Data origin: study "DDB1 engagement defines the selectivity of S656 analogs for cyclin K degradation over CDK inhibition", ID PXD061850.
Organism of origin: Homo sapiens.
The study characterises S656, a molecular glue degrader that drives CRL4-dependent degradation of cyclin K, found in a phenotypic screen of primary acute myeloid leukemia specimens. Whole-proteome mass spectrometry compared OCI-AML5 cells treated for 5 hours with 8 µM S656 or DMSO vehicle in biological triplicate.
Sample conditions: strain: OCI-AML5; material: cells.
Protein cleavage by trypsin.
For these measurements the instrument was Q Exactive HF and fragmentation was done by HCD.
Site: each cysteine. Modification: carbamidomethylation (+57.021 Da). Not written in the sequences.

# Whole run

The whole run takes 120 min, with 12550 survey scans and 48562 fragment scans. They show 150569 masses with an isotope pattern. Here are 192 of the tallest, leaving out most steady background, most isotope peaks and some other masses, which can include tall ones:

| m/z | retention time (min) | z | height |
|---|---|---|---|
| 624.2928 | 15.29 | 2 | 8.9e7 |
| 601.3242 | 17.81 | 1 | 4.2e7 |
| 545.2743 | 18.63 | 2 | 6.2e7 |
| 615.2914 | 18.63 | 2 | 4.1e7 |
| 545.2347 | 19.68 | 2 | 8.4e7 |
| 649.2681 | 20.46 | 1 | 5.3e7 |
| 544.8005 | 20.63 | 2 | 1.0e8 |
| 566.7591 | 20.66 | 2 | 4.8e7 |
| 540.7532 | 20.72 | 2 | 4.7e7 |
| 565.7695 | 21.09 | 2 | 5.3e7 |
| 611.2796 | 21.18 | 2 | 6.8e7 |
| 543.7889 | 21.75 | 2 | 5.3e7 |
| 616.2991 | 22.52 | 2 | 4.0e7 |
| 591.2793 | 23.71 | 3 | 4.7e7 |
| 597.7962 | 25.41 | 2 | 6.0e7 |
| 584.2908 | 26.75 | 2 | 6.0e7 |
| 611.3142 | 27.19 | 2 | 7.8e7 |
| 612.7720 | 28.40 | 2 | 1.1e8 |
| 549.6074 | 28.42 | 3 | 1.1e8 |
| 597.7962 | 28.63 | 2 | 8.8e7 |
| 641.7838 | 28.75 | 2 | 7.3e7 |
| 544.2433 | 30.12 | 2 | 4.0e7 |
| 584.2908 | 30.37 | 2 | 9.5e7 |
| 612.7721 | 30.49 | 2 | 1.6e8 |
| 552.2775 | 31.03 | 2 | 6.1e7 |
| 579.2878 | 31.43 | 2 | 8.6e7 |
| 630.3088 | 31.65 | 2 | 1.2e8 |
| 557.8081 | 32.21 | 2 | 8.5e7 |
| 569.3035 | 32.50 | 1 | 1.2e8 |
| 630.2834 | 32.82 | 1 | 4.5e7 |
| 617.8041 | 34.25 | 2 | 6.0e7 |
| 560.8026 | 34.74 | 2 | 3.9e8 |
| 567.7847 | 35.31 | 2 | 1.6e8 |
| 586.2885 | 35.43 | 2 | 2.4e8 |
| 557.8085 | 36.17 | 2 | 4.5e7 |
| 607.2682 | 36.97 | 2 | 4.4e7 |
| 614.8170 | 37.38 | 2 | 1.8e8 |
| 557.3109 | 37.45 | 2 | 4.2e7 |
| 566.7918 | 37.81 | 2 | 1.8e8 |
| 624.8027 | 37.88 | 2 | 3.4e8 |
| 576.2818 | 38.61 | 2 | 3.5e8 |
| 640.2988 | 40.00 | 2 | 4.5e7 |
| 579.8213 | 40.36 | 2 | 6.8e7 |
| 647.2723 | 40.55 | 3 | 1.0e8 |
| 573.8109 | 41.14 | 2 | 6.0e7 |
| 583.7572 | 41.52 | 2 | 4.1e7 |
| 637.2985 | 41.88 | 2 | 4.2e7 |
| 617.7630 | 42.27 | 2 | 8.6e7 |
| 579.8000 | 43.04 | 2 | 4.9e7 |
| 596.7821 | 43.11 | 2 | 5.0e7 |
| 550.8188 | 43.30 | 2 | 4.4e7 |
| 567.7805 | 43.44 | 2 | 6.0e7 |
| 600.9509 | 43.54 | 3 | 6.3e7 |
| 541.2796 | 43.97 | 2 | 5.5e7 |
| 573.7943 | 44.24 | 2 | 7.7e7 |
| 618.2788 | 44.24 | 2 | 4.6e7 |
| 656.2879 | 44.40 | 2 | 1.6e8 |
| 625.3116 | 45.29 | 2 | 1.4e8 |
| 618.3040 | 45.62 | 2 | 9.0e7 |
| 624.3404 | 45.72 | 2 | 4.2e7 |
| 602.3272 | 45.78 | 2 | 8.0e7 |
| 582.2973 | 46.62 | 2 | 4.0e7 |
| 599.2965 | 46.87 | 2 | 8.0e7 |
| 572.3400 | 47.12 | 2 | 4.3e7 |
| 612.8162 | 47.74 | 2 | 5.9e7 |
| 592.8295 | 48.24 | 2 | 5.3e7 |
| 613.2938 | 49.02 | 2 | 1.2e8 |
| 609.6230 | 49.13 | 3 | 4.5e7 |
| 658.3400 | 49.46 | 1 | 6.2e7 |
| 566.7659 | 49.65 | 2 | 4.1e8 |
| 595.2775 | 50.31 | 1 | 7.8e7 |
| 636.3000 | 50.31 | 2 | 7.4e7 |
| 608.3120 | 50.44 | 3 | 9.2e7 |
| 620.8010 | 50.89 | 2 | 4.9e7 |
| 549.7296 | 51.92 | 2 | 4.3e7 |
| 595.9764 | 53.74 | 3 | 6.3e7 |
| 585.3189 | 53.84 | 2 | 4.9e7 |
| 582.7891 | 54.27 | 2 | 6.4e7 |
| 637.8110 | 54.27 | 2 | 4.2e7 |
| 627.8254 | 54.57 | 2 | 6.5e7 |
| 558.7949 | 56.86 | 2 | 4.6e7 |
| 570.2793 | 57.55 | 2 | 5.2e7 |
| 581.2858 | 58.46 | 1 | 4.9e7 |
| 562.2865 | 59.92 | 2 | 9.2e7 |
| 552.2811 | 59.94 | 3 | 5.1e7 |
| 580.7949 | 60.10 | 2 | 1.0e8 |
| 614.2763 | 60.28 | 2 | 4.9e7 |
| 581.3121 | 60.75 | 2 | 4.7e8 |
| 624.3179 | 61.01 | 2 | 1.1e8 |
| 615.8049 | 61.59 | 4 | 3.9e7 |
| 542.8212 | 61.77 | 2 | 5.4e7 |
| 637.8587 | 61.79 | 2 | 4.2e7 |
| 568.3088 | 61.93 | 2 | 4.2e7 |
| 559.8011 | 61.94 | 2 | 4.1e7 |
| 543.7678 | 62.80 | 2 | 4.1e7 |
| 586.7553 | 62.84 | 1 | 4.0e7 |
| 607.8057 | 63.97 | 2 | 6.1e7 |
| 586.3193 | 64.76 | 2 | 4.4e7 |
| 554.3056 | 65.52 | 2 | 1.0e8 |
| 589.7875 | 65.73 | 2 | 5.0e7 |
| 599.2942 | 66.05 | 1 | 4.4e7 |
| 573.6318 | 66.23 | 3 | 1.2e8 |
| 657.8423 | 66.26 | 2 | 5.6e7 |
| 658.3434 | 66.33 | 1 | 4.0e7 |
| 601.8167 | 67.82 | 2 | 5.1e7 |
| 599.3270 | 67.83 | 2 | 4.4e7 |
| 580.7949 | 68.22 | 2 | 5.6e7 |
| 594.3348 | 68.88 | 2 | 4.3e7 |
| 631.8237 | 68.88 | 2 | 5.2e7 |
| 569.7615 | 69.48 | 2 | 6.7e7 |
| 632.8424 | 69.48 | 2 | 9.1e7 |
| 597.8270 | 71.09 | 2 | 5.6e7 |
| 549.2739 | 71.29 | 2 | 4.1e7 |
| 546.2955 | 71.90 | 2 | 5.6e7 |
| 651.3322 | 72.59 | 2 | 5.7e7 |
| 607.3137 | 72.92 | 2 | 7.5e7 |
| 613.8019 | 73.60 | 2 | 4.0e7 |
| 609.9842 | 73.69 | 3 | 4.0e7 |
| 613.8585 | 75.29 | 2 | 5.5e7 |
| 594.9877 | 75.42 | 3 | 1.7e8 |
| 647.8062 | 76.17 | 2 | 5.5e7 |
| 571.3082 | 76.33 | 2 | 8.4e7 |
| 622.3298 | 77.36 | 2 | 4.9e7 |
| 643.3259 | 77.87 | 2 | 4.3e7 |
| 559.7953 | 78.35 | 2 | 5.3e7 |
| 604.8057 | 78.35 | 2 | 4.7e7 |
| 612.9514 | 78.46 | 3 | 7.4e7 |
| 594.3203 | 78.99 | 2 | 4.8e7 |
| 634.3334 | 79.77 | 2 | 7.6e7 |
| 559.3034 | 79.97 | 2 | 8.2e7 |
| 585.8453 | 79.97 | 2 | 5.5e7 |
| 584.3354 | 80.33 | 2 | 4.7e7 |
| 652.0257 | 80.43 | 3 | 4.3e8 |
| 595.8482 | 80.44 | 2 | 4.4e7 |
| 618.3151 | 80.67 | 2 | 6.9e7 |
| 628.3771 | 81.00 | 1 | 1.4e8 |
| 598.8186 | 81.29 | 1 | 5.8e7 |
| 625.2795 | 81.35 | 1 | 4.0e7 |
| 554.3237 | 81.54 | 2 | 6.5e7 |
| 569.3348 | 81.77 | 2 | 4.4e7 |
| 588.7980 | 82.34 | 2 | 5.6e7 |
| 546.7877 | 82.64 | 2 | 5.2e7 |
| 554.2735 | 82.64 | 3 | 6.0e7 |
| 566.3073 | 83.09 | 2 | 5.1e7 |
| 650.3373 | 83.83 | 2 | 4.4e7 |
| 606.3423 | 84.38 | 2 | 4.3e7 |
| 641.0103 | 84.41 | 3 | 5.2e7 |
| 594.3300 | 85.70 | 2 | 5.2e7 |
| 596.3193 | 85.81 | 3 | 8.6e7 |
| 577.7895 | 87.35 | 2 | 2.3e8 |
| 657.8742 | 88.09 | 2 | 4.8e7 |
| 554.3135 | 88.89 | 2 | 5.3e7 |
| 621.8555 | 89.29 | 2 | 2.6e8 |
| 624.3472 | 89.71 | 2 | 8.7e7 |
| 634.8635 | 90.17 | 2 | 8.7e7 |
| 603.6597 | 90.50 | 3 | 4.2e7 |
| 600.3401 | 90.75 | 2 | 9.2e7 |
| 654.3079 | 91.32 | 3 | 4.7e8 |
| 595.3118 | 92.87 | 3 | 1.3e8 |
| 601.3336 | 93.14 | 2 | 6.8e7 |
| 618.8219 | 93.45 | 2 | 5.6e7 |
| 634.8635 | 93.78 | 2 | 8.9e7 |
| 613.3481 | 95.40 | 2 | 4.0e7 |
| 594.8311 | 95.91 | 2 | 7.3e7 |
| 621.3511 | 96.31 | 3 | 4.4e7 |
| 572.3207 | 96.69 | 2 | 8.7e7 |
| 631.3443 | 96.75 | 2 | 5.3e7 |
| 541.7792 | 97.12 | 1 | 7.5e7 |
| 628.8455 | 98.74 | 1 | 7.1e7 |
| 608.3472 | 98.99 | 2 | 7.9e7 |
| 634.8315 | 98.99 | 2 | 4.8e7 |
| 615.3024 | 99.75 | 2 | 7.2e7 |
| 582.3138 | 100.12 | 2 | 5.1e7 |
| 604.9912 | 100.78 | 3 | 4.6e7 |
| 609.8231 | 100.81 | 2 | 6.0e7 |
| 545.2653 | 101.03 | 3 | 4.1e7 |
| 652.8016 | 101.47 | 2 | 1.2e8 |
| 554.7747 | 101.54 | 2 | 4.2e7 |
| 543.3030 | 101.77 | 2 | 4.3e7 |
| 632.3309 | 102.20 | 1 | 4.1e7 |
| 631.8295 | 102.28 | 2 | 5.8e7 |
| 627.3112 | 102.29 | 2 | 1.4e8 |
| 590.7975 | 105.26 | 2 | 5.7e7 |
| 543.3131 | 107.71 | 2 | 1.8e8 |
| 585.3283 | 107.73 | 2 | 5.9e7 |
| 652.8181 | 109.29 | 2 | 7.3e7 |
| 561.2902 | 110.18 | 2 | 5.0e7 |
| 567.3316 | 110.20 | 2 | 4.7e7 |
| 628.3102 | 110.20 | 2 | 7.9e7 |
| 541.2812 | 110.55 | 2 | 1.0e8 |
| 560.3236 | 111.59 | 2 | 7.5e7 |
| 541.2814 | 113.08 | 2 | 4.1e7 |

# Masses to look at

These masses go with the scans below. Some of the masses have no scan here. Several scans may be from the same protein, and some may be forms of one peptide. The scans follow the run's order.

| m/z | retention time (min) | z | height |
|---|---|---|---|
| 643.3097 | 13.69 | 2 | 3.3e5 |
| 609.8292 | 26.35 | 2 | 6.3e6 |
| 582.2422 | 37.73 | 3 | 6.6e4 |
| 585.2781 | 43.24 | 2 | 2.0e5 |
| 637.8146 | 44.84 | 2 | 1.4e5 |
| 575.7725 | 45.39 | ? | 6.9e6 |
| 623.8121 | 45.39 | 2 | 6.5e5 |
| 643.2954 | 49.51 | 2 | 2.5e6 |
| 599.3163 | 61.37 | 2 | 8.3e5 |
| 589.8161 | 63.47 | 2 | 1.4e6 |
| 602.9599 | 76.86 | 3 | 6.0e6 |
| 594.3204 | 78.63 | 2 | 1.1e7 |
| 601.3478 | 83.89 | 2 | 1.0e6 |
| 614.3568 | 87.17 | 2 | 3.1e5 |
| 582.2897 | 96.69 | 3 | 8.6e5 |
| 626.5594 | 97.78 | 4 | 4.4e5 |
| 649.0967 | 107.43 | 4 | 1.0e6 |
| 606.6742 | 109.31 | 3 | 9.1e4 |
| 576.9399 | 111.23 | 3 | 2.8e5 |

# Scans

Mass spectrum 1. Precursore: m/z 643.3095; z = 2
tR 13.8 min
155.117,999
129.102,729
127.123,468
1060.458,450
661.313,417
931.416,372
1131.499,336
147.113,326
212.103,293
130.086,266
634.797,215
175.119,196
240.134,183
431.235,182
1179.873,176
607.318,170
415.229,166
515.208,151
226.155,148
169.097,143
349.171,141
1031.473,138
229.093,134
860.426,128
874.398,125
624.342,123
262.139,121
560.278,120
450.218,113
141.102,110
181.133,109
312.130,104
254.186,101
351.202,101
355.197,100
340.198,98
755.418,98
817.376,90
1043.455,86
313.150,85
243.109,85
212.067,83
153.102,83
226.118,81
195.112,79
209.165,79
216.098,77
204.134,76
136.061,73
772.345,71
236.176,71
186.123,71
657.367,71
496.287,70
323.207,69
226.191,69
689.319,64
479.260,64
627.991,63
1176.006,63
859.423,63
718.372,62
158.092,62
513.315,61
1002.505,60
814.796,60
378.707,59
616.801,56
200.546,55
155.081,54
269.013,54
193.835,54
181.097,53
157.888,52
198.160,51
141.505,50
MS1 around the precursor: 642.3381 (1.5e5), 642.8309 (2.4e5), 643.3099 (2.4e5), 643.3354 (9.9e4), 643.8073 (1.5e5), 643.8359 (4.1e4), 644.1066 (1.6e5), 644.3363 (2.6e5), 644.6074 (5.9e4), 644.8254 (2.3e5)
Top candidate: [Delta:H(2)C(2)]-KAEGGGAEEGAGAR
ID confidence: 0.85
Explained peaks:
127.123 a1
155.117 b1
158.092 y1-17
175.119 y1
198.160 a2
226.155 b2
243.109 internal GGGA
355.197 b3
431.235 y5
560.278 y6
634.797 prec-17^2
689.319 y7
817.376 y9
874.398 y10
931.416 y11
1060.458 y12
1131.499 y13

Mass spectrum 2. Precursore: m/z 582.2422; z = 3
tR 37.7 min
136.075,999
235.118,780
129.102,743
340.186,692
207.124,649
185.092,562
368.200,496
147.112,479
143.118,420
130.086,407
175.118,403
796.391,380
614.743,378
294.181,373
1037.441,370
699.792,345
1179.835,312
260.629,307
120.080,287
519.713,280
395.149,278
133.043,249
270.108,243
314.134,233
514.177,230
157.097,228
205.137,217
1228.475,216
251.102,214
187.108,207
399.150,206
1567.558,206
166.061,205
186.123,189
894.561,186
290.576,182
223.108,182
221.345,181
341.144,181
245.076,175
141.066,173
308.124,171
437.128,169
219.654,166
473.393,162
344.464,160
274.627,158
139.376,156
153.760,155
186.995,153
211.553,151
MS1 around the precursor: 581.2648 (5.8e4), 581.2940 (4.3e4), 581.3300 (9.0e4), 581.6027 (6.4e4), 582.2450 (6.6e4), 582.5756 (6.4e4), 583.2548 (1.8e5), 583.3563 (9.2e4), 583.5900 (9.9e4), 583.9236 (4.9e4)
Top candidate: [Delta:H(2)C(2)]-TGEPHCPGDEDETFK
ID confidence: 0.40
Explained peaks:
120.080 imm. F
129.102 y1-18
130.086 y1-17
133.043 imm. C(cam)
147.112 y1
157.097 a2
185.092 b2
274.627 b5^2
294.181 y2
314.134 b3
1037.441 y9

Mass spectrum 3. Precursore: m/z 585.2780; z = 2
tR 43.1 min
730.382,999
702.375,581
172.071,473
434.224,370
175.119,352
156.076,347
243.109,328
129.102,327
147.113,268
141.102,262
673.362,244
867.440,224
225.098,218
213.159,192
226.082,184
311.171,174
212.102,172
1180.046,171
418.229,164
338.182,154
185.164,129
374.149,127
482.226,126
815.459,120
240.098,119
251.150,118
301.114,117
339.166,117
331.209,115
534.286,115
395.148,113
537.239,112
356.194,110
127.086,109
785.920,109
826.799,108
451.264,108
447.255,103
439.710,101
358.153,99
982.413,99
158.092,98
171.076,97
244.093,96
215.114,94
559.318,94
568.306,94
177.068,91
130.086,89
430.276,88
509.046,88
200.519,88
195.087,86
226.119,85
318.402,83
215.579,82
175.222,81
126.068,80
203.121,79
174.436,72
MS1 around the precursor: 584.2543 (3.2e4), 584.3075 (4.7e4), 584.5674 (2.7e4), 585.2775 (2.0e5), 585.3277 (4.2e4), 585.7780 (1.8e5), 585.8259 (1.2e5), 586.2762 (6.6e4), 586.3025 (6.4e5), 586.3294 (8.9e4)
Top candidate: GNMHGNEVVGR
ID confidence: 0.99
Explained peaks:
158.092 y1-17
172.071 b2
175.119 y1
215.114 y2-17
301.114 internal GNE
331.209 y3
430.276 y4
434.224 y8^2
559.318 y5
673.362 y6
730.382 y7
867.440 y8

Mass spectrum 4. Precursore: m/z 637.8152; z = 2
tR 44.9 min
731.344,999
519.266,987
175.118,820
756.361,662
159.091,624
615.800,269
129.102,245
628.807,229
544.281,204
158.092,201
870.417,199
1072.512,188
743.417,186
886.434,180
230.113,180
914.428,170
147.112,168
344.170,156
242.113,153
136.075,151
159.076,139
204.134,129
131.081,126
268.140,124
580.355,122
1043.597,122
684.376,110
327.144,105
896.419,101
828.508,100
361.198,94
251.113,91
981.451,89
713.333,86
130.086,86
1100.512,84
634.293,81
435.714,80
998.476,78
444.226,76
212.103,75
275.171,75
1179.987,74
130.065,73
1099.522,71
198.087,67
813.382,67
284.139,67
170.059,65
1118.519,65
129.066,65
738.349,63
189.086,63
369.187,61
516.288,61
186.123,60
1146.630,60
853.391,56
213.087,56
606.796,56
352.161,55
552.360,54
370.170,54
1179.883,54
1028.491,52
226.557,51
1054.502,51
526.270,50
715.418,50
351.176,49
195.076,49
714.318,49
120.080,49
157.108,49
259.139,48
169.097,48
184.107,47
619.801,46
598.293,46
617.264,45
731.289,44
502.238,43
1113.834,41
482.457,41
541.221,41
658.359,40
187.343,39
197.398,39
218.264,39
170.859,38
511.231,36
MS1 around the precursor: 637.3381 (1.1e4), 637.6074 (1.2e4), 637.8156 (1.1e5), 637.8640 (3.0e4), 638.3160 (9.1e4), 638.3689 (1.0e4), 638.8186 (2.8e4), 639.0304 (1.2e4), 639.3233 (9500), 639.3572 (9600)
Top candidate: ASTQRPDGTWR
ID confidence: 0.99
Explained peaks:
131.081 a2
157.108 y1-18
158.092 y1-17
159.076 b2
159.091 imm. W
175.118 y1
189.086 internal ST
212.103 internal TQ-18
213.087 internal PD
230.113 internal TQ
242.113 b3-18
344.170 y2-17
361.198 y2
369.187 internal RPD
370.170 b4-18
435.714 y7-17^2
444.226 y7^2
502.238 y4-17
516.288 a5
519.266 y4
526.270 b5-18
544.281 b5
617.264 y5-17
628.807 prec-18^2
634.293 y5
713.333 y6-18
714.318 y6-17
731.344 y6
738.349 b7-18
756.361 b7
813.382 b8
870.417 y7-17
886.434 a9
896.419 b9-18
914.428 b9
998.476 y8-17
1072.512 a10
1099.522 y9-17
1100.512 b10

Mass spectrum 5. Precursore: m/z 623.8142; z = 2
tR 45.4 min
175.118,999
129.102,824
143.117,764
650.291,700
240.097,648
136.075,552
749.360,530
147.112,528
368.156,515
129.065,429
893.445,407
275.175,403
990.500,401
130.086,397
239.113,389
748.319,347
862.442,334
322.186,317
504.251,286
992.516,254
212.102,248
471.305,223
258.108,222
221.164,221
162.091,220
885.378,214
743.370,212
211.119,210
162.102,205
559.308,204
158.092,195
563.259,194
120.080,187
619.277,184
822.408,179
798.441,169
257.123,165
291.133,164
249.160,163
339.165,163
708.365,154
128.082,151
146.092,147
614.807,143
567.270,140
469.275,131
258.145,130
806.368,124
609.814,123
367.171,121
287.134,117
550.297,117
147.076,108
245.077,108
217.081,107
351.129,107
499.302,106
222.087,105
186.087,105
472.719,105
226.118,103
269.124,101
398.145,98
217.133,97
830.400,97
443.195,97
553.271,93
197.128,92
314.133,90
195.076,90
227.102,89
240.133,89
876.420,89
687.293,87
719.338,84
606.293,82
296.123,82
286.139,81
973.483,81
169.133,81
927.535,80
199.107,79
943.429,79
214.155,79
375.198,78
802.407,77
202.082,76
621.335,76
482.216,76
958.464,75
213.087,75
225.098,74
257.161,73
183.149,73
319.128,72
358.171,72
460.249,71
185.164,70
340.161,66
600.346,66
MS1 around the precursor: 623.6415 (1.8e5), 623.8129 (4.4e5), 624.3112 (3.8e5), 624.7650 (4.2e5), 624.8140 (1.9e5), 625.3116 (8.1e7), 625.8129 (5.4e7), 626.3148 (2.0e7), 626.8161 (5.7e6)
Top candidate: QQQLVSGMAER
ID confidence: 0.99
Explained peaks:
158.092 y1-17
175.118 y1
239.113 b2-18
240.097 b2-17
257.123 b2
287.134 y2-17
358.171 y3-17
367.171 b3-18
368.156 b3-17
375.198 y3
469.275 internal QQLV
563.259 y5
614.807 prec-18^2
650.291 y6
749.360 y7
862.442 y8
973.483 y9-17
990.500 y9

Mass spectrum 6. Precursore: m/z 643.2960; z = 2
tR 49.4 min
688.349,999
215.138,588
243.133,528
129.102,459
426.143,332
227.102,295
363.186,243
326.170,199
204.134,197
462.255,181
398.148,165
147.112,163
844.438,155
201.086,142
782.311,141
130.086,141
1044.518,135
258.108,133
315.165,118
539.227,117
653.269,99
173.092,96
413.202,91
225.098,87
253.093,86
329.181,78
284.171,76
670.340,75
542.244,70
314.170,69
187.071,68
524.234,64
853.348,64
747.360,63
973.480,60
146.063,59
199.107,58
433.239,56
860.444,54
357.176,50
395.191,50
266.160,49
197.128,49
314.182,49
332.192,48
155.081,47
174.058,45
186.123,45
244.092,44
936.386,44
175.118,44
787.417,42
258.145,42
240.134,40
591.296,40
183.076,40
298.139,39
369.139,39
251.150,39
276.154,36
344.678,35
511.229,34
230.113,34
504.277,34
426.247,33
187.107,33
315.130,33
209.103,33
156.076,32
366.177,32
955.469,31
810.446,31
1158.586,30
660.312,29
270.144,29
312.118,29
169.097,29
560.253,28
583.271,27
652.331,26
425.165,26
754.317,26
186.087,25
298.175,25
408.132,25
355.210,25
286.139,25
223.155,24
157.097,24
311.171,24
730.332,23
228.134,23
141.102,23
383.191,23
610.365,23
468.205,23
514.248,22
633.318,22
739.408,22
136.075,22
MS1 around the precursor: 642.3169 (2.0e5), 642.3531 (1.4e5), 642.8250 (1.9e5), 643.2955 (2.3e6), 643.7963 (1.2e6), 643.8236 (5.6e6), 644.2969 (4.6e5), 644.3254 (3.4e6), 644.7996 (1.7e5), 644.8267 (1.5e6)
Top candidate: [Acetyl]-MDHLNEATQGK
ID confidence: 0.99
Explained peaks:
129.102 y1-18
130.086 y1-17
146.063 a1
147.112 y1
174.058 b1
186.123 y2-18
187.107 y2-17
204.134 y2
314.182 y3-18
315.130 internal NEA
315.165 y3-17
332.192 y3
357.176 internal LNE
366.177 internal DHL
398.148 a3
408.132 b3-18
426.143 b3
433.239 y4
504.277 y5
511.229 a4
539.227 b4
633.318 y6
653.269 b5
730.332 y7-17
747.360 y7
754.317 a6
782.311 b6
853.348 b7
860.444 y8
936.386 b8-18
Probable second peptide in the scan: LEAEGVPEVSEK (2+), giving b2 243.133, y2 276.154, b3 314.170, y3 363.186, y4 462.255, y5 591.296, y6 688.349, y7 787.417, y8 844.438, y9 973.480, y10 1044.518

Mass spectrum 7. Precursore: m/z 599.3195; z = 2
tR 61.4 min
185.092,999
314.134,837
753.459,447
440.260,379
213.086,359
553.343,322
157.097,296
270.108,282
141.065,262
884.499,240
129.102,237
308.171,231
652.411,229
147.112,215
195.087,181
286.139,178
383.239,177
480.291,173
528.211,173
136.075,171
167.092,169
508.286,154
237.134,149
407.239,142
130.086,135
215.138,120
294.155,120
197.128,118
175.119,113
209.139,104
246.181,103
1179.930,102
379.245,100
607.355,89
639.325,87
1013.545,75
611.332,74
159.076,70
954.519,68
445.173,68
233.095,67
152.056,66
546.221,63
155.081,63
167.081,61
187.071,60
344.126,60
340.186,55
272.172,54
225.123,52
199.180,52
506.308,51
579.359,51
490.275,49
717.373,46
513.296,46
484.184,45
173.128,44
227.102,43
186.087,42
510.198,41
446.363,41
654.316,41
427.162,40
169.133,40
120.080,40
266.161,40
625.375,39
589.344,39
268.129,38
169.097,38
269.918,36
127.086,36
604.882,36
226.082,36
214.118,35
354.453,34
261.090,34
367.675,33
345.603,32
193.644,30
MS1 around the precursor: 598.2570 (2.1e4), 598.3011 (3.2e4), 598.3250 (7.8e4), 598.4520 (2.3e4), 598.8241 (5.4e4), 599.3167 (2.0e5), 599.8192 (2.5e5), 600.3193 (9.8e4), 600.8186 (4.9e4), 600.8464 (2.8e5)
Top candidate: [Delta:H(2)C(2)]-TGEMTVLGHVK
ID confidence: 0.90
Explained peaks:
129.102 y1-18
130.086 y1-17
147.112 y1
157.097 a2
159.076 internal GE-28
167.081 b2-18
167.092 internal GH-28
185.092 b2
187.071 internal GE
195.087 internal GH
209.139 internal HV-28
233.095 internal MT
237.134 internal HV
246.181 y2
261.090 internal EM
286.139 a3
294.155 internal GHV
308.171 internal LGH
314.134 b3
383.239 y3
407.239 internal VLGH
427.162 b4-18
440.260 y4
445.173 b4
528.211 b5-18
546.221 b5
553.343 y5
652.411 y6
753.459 y7
884.499 y8
1013.545 y9

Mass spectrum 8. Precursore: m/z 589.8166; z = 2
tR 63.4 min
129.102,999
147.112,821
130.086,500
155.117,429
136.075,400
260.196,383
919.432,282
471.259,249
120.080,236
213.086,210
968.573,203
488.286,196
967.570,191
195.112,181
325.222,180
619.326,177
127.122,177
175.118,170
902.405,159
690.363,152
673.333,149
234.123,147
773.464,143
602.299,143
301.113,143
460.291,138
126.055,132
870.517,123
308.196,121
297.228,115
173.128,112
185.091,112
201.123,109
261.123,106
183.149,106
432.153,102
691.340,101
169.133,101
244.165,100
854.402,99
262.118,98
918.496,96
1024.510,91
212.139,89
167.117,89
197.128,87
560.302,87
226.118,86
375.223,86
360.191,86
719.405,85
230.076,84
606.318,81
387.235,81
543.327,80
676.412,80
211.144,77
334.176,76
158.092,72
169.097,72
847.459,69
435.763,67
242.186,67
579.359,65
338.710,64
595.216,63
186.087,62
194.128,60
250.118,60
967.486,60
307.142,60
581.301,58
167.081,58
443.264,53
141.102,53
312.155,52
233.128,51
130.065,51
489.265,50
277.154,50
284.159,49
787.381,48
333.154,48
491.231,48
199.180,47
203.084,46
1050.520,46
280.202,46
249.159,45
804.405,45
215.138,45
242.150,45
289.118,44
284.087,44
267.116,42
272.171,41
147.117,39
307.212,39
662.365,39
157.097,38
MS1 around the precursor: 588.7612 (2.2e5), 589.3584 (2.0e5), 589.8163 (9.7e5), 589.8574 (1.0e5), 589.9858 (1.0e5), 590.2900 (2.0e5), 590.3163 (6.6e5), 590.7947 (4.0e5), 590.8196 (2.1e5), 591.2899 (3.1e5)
Top candidate: [Delta:H(2)C(2)]-KGLYMANDLK
ID confidence: 0.90
Explained peaks:
127.122 a1
129.102 y1-18
130.086 y1-17
136.075 imm. Y
147.112 y1
155.117 b1
158.092 internal AN-28
186.087 internal AN
194.128 b2-18
195.112 b2-17
203.084 internal MA
212.139 b2
230.076 internal ND
242.186 y2-18
249.159 internal LY-28
260.196 y2
277.154 internal LY
297.228 a3
301.113 internal AND
307.212 b3-18
308.196 b3-17
325.222 b3
334.176 internal GLY
375.223 y3
432.153 internal MAND
460.291 a4
471.259 b4-17
488.286 b4
489.265 y4
560.302 y5
581.301 prec-17^2
602.299 b5-17
619.326 b5
662.365 a6
673.333 b6-17
690.363 b6
691.340 y6
787.381 b7-17
804.405 b7
854.402 y7
902.405 b8-17
919.432 b8
967.486 y8
1024.510 y9

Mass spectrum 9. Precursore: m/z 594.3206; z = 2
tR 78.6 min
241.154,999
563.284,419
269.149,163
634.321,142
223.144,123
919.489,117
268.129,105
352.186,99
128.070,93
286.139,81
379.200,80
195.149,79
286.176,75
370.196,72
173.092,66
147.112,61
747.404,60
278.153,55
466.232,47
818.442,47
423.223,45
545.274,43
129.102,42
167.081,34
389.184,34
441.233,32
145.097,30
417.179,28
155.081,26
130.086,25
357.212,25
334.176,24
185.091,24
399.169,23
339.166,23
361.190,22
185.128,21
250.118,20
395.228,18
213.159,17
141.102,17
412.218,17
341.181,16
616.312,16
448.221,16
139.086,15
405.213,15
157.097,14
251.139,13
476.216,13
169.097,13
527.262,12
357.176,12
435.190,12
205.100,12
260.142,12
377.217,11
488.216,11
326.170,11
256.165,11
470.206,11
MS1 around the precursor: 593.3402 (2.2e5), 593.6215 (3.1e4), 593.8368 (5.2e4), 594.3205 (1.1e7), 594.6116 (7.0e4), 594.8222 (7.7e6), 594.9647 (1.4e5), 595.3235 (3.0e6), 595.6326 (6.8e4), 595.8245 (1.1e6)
Top candidate: [Delta:H(2)C(2)]-EITALAPSTMK
ID confidence: 0.85
Explained peaks:
128.070 a1
129.102 y1-18
130.086 y1-17
141.102 internal AP-28
145.097 internal TA-28
147.112 y1
155.081 internal TA-18
157.097 internal PS-28
167.081 internal PS-18
169.097 internal AP
173.092 internal TA
185.091 internal PS
185.128 internal AL
241.154 a2
251.139 b2-18
256.165 internal ALA
260.142 y2-18
268.129 internal PST-18
269.149 b2
278.153 y2
286.139 internal PST
286.176 internal ITA
352.186 b3-18
357.176 internal APST
357.212 internal TALA
361.190 y3-18
370.196 b3
379.200 y3
417.179 internal PSTM
423.223 b4-18
441.233 b4
448.221 y4-18
466.232 y4
545.274 y5-18
563.284 y5
616.312 y6-18
634.321 y6
747.404 y7
818.442 y8
919.489 y9

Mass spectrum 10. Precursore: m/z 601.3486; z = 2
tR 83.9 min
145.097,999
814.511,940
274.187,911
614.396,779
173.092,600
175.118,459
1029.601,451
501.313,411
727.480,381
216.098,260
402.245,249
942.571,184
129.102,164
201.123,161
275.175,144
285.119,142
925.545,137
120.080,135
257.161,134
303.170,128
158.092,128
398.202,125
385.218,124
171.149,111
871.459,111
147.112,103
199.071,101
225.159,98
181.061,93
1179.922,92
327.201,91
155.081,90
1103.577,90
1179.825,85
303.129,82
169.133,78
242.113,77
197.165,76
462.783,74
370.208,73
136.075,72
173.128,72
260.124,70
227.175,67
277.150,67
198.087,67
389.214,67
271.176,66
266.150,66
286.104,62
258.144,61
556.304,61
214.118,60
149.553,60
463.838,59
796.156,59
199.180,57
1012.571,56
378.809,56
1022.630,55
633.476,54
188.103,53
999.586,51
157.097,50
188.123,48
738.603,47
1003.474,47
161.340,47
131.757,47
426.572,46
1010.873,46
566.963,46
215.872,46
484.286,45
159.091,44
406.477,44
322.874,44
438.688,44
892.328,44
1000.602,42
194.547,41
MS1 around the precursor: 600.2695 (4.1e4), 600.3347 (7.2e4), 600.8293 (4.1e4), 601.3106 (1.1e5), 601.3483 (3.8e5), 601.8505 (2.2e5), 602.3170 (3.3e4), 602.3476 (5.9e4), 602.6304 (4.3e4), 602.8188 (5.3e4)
Top candidate: TASQSLLVNLR
ID confidence: 0.99
Explained peaks:
145.097 a2
155.081 b2-18
158.092 y1-17
173.092 b2
173.128 internal SL-28
175.118 y1
188.103 internal SQ-28
198.087 internal SQ-18
199.180 internal LL-28
201.123 internal SL
214.118 internal VN
216.098 internal SQ
227.175 internal LL
242.113 b3-18
260.124 b3
271.176 y2-17
285.119 internal SQS-18
303.129 internal SQS
327.201 internal LVN
385.218 y3-17
402.245 y3
462.783 y8-18^2
484.286 y4-17
501.313 y4
614.396 y5
727.480 y6
814.511 y7
925.545 y8-17
942.571 y8
1012.571 y9-17
1029.601 y9

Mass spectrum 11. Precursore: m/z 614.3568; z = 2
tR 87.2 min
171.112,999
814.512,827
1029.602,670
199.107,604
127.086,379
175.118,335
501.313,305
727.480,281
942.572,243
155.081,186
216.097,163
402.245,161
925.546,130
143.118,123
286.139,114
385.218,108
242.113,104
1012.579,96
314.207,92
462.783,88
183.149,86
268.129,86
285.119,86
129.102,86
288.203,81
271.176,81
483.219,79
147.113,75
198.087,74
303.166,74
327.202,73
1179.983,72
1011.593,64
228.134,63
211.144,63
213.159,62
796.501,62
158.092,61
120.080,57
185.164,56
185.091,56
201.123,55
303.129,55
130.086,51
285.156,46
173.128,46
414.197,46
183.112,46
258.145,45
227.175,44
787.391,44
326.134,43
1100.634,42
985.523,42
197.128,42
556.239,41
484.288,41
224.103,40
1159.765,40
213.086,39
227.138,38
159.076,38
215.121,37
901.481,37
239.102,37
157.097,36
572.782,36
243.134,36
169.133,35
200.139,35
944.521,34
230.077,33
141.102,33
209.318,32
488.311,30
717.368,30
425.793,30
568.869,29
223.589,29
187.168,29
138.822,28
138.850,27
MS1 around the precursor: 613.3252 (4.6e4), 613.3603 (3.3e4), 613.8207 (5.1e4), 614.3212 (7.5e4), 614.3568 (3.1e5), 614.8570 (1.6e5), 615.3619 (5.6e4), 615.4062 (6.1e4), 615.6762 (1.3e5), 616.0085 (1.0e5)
Compared with scan 10, the neutral mass is about 26.02 Da heavier. Recurring here: scan 10's y1, y3, y4, y6, y7, y8 and y9. Shifted by that mass: that scan's b2 to 199.107, b3 to 286.139.
Top candidate: [Delta:H(2)C(2)]-TASQSLLVNLR
ID confidence: 0.60
Explained peaks:
158.092 y1-17
159.076 internal AS
171.112 a2
173.128 internal SL-28
175.118 y1
183.112 internal SL-18
185.164 internal LV-28
198.087 internal SQ-18
199.107 b2
200.139 internal NL-28
201.123 internal SL
213.159 internal LV
216.097 internal SQ
227.175 internal LL
228.134 internal NL
258.145 a3
268.129 b3-18
271.176 y2-17
285.119 internal SQS-18
286.139 b3
288.203 y2
303.129 internal SQS
314.207 internal SLL
327.202 internal LVN
385.218 y3-17
402.245 y3
414.197 b4
462.783 y8-18^2
483.219 b5-18
484.288 y4-17
501.313 y4
727.480 y6
796.501 y7-18
814.512 y7
925.546 y8-17
942.572 y8
1011.593 y9-18
1012.579 y9-17
1029.602 y9
1100.634 y10

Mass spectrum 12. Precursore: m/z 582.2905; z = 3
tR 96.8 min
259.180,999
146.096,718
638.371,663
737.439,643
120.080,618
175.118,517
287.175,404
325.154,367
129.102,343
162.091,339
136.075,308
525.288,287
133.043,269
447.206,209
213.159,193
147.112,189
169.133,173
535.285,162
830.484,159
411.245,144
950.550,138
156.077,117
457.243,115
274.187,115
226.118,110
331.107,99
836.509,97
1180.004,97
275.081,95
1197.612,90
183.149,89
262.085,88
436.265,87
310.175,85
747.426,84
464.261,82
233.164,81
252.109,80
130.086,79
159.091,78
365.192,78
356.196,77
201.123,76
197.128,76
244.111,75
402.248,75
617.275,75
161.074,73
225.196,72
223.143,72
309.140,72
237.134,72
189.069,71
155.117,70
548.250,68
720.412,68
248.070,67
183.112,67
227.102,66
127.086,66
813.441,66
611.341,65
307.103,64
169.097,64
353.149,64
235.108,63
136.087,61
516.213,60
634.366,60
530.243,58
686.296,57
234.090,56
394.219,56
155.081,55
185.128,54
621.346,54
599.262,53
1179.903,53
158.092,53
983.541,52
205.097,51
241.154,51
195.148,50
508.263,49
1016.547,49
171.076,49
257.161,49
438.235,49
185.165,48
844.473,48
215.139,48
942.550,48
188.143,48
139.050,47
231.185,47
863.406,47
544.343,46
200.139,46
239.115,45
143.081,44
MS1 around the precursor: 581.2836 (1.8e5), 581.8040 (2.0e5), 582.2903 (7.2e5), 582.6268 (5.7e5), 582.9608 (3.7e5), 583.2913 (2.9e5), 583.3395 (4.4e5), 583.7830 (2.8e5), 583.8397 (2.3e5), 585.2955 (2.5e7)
Top candidate: [Delta:H(2)C(2)]-LFCTSCNVVLNHVR
ID confidence: 0.90
Explained peaks:
120.080 imm. F
133.043 imm. C(cam)
158.092 y1-17
175.118 y1
185.165 internal VL-28
213.159 internal VL
234.090 internal CT-28
237.134 internal HV
248.070 internal SC
252.109 internal NH
257.161 y2-17
259.180 a2
262.085 internal CT
274.187 y2
275.081 internal CN
287.175 b2
365.192 internal LNH
394.219 y3-17
411.245 y3
447.206 b3
464.261 internal VLNH
508.263 y4-17
525.288 y4
530.243 b4-18
548.250 b4
617.275 b5-18
621.346 y5-17
638.371 y5
720.412 y6-17
737.439 y6
836.509 y7
950.550 y8
1197.612 y10

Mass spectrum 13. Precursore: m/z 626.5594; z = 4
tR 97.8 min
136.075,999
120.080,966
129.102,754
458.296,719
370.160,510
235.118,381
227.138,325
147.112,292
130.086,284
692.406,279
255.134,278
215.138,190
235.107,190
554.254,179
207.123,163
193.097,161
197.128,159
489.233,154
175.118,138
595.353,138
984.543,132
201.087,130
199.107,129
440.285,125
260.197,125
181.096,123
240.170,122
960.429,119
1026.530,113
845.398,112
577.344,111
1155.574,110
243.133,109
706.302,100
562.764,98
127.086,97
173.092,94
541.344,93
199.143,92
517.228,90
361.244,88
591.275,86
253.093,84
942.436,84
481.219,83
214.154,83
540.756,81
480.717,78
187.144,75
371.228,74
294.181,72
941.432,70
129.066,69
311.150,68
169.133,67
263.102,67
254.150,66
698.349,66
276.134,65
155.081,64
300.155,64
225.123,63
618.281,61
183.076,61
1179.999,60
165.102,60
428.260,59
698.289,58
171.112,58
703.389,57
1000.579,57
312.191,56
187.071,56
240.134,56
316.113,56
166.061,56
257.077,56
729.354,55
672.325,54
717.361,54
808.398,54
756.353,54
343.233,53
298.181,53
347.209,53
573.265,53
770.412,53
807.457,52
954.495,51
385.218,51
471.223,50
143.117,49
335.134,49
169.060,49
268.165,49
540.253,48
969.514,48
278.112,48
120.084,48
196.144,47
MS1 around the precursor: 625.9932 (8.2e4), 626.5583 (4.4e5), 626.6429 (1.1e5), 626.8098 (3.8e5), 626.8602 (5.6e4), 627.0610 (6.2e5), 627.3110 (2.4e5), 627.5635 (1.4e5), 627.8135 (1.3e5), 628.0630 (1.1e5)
Top candidate: [Delta:H(2)C(2)]-IDDFKAEDFQIEGYNPHPTIK
ID confidence: 0.90
Explained peaks:
120.080 imm. F
129.102 y1-18
130.086 y1-17
136.075 imm. Y
147.112 y1
169.060 internal EG-18
171.112 internal PT-28
173.092 internal AE-28
181.096 internal PT-18
183.076 internal AE-18
187.071 internal EG
187.144 internal TI-28
197.128 internal TI-18
199.107 internal PT
201.087 internal AE
207.123 internal PH-28
215.138 internal TI
225.123 internal IE-18
227.138 a2
235.107 internal DF-28
235.118 internal PH
243.133 internal IE
255.134 b2
260.197 y2
263.102 internal DF
276.134 internal FQ
278.112 internal YN
294.181 internal PTI-18
298.181 y5^2
300.155 internal IEG
312.191 internal PTI
316.113 internal AED
335.134 internal GYN
343.233 y3-18
347.209 internal FKA
361.244 y3
370.160 b3
440.285 y4-18
458.296 y4
480.717 b8^2
481.219 b8^2 iso1
489.233 a4
517.228 b4
554.254 b9^2
577.344 y5-18
595.353 y5
618.281 b10^2
692.406 y6
698.349 b6-18
845.398 b7
960.429 b8
969.514 y8
1026.530 y9
1155.574 y10

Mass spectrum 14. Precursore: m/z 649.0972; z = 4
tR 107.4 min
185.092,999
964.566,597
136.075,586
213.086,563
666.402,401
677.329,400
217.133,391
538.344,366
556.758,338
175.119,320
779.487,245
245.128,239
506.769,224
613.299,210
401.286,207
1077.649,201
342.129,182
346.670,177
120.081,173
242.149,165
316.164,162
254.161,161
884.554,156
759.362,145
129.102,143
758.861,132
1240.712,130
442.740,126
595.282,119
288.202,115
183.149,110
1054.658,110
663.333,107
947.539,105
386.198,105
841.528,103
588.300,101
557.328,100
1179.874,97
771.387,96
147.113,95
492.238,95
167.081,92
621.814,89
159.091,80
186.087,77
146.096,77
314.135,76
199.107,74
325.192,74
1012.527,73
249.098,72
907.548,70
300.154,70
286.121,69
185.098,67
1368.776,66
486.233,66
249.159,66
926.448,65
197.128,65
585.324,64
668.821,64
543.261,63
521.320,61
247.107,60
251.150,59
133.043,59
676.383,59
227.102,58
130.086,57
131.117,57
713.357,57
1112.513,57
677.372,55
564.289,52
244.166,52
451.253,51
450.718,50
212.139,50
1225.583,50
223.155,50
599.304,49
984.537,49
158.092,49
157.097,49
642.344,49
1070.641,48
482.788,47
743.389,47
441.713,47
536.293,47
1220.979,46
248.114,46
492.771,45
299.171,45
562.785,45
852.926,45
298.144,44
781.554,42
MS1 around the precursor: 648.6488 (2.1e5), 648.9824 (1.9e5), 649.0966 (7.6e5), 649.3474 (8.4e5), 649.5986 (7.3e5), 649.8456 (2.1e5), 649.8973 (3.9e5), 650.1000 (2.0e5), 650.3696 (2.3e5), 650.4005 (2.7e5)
Top candidate: [Delta:H(2)C(2)]-DAEPRPPHGELQYLGQIQHILR
ID confidence: 0.90
Explained peaks:
136.075 imm. Y
158.092 y1-17
175.119 y1
185.092 a2
186.087 internal GQ
199.107 internal EP-28
213.086 b2
223.155 internal HI-28
227.102 internal EP
242.149 internal LQ
251.150 internal HI
254.161 internal PR
288.202 y2
298.144 b5^2
299.171 internal LGQ
300.154 internal GEL
314.135 a3
325.192 y5-17^2
342.129 b3
346.670 b6^2
401.286 y3
482.788 y8^2
492.238 b9^2
521.320 y4-17
538.344 y4
556.758 b10^2
585.324 internal PRPPH
595.282 b5
613.299 b11^2
642.344 internal PRPPHG
666.402 y5
668.821 b12-17^2
676.383 y11-17^2
677.329 b12^2
758.861 b13^2
759.362 b13^2 iso1
779.487 y6
907.548 y7
926.448 b8
947.539 y8-17
964.566 y8
1077.649 y9
1112.513 b10
1225.583 b11
1240.712 y10
1368.776 y11

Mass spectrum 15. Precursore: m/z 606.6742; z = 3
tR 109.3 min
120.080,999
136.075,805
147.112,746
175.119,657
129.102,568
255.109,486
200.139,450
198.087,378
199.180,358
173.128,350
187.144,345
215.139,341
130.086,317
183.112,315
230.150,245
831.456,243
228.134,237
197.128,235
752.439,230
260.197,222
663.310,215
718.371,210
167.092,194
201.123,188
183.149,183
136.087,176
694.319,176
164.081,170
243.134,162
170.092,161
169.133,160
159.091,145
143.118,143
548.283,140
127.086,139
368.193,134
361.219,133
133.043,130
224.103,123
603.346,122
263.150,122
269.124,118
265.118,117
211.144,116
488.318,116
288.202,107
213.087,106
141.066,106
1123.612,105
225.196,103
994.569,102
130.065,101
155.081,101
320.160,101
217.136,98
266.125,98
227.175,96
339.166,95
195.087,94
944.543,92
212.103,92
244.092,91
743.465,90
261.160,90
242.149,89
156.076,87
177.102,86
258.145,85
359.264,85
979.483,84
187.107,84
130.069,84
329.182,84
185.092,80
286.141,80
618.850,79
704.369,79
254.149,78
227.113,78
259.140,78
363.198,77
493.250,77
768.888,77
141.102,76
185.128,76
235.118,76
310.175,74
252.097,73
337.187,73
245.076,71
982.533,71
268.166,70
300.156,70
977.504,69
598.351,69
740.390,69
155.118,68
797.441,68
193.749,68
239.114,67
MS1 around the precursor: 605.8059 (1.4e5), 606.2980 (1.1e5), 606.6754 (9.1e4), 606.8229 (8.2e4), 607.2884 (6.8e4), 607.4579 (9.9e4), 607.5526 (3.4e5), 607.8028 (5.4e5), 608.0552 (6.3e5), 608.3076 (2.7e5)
Top candidate: [Delta:H(2)C(2)]-NGGLITLEELHQQVLK
ID confidence: 0.90
Explained peaks:
129.102 y1-18
130.086 y1-17
141.066 b1
147.112 y1
170.092 a2
198.087 b2
227.113 a3
255.109 b3
260.197 y2
359.264 y3
368.193 b4
598.351 y5-17
618.850 y10^2
752.439 y6
994.569 y8
1123.612 y9

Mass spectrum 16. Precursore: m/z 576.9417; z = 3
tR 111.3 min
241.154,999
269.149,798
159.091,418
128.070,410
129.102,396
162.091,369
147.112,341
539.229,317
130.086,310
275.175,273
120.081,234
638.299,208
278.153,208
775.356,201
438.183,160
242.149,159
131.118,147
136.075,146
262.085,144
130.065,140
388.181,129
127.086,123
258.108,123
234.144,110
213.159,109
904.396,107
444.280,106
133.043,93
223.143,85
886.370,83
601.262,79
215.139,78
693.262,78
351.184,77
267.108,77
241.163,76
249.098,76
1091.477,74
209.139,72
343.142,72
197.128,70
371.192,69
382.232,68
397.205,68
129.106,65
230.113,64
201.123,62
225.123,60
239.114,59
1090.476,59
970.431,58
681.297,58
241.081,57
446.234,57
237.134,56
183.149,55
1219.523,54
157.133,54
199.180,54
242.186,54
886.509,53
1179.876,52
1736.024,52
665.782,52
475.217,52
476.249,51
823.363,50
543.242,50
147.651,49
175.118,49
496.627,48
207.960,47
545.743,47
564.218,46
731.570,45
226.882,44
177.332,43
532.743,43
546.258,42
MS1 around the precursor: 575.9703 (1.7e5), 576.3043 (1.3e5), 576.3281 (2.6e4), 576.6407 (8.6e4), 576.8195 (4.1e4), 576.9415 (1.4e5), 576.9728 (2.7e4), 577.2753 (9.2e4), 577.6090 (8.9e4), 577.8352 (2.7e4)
Top candidate: [Delta:H(2)C(2)]-IELQEWEHVTCMK
ID confidence: 0.85
Explained peaks:
129.102 y1-18
130.086 y1-17
133.043 imm. C(cam)
147.112 y1
159.091 imm. W
201.123 internal VT
209.139 internal HV-28
230.113 internal QE-28
237.134 internal HV
239.114 internal EH-28
241.154 a2
242.149 internal LQ
249.098 internal EH-18
258.108 internal QE
262.085 internal TC
267.108 internal EH
269.149 b2
278.153 y2
371.192 internal ELQ
382.232 b3
388.181 y6^2
438.183 y3
539.229 y4
545.743 y8^2
546.258 b8^2
601.262 y9-18^2
638.299 y5
665.782 y10-17^2
775.356 y6
904.396 y7
1090.476 y8
1091.477 y8 iso1
1219.523 y9

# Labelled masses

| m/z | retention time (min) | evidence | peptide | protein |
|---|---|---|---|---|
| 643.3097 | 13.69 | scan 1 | [Delta:H(2)C(2)]-KAEGGGAEEGAGAR | CPSF1 |
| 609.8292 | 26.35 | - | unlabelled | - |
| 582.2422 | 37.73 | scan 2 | [Delta:H(2)C(2)]-TGEPHCPGDEDETFK (only a guess) | CPD, if the peptide is right |
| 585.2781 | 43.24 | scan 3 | GNMHGNEVVGR | CPD |
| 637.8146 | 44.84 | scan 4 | ASTQRPDGTWR | PYM1 |
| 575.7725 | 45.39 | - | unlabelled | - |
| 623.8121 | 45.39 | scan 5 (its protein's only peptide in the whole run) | QQQLVSGMAER | FNBP4 (rests on one peptide) |
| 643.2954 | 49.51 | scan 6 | [Acetyl]-MDHLNEATQGK | SATB1 |
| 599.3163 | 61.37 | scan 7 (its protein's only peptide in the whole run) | [Delta:H(2)C(2)]-TGEMTVLGHVK | POLR3D (rests on one peptide) |
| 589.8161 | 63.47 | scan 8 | [Delta:H(2)C(2)]-KGLYMANDLK | GSTK1 |
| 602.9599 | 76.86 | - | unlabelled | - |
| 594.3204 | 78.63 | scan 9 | [Delta:H(2)C(2)]-EITALAPSTMK | ACTG1 (or a close relative) |
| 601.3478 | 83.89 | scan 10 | TASQSLLVNLR | SATB1 (or a close relative) |
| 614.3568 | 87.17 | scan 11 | [Delta:H(2)C(2)]-TASQSLLVNLR (uncertain) | SATB1 (or a close relative), if the peptide is right |
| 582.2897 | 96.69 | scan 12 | [Delta:H(2)C(2)]-LFCTSCNVVLNHVR | CGGBP1 |
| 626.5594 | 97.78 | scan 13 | [Delta:H(2)C(2)]-IDDFKAEDFQIEGYNPHPTIK | TYMS |
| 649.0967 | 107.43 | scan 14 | [Delta:H(2)C(2)]-DAEPRPPHGELQYLGQIQHILR | TYMS |
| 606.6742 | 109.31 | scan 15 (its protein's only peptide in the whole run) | [Delta:H(2)C(2)]-NGGLITLEELHQQVLK | SNF8 (rests on one peptide) |
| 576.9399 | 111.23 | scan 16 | [Delta:H(2)C(2)]-IELQEWEHVTCMK | CPSF1 |

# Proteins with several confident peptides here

- Scans 1 and 16: 2 peptides of Cleavage and polyadenylation specificity factor subunit 1 (CPSF1, Q10570). These scans cover residues 912-925 and 1092-1104 of its 1443 residues.
- Scans 6 and 10: 2 peptides of DNA-binding protein SATB1 (SATB1, Q01826). These scans cover residues 1-11 and 417-427 of its 763 residues. 1 of the peptides could also come from a close relative. Scan 11 may belong here too.
- Scans 13 and 14: 2 peptides of Thymidylate synthase (TYMS, P04818). These scans cover residues 21-42 and 288-308 of its 313 residues.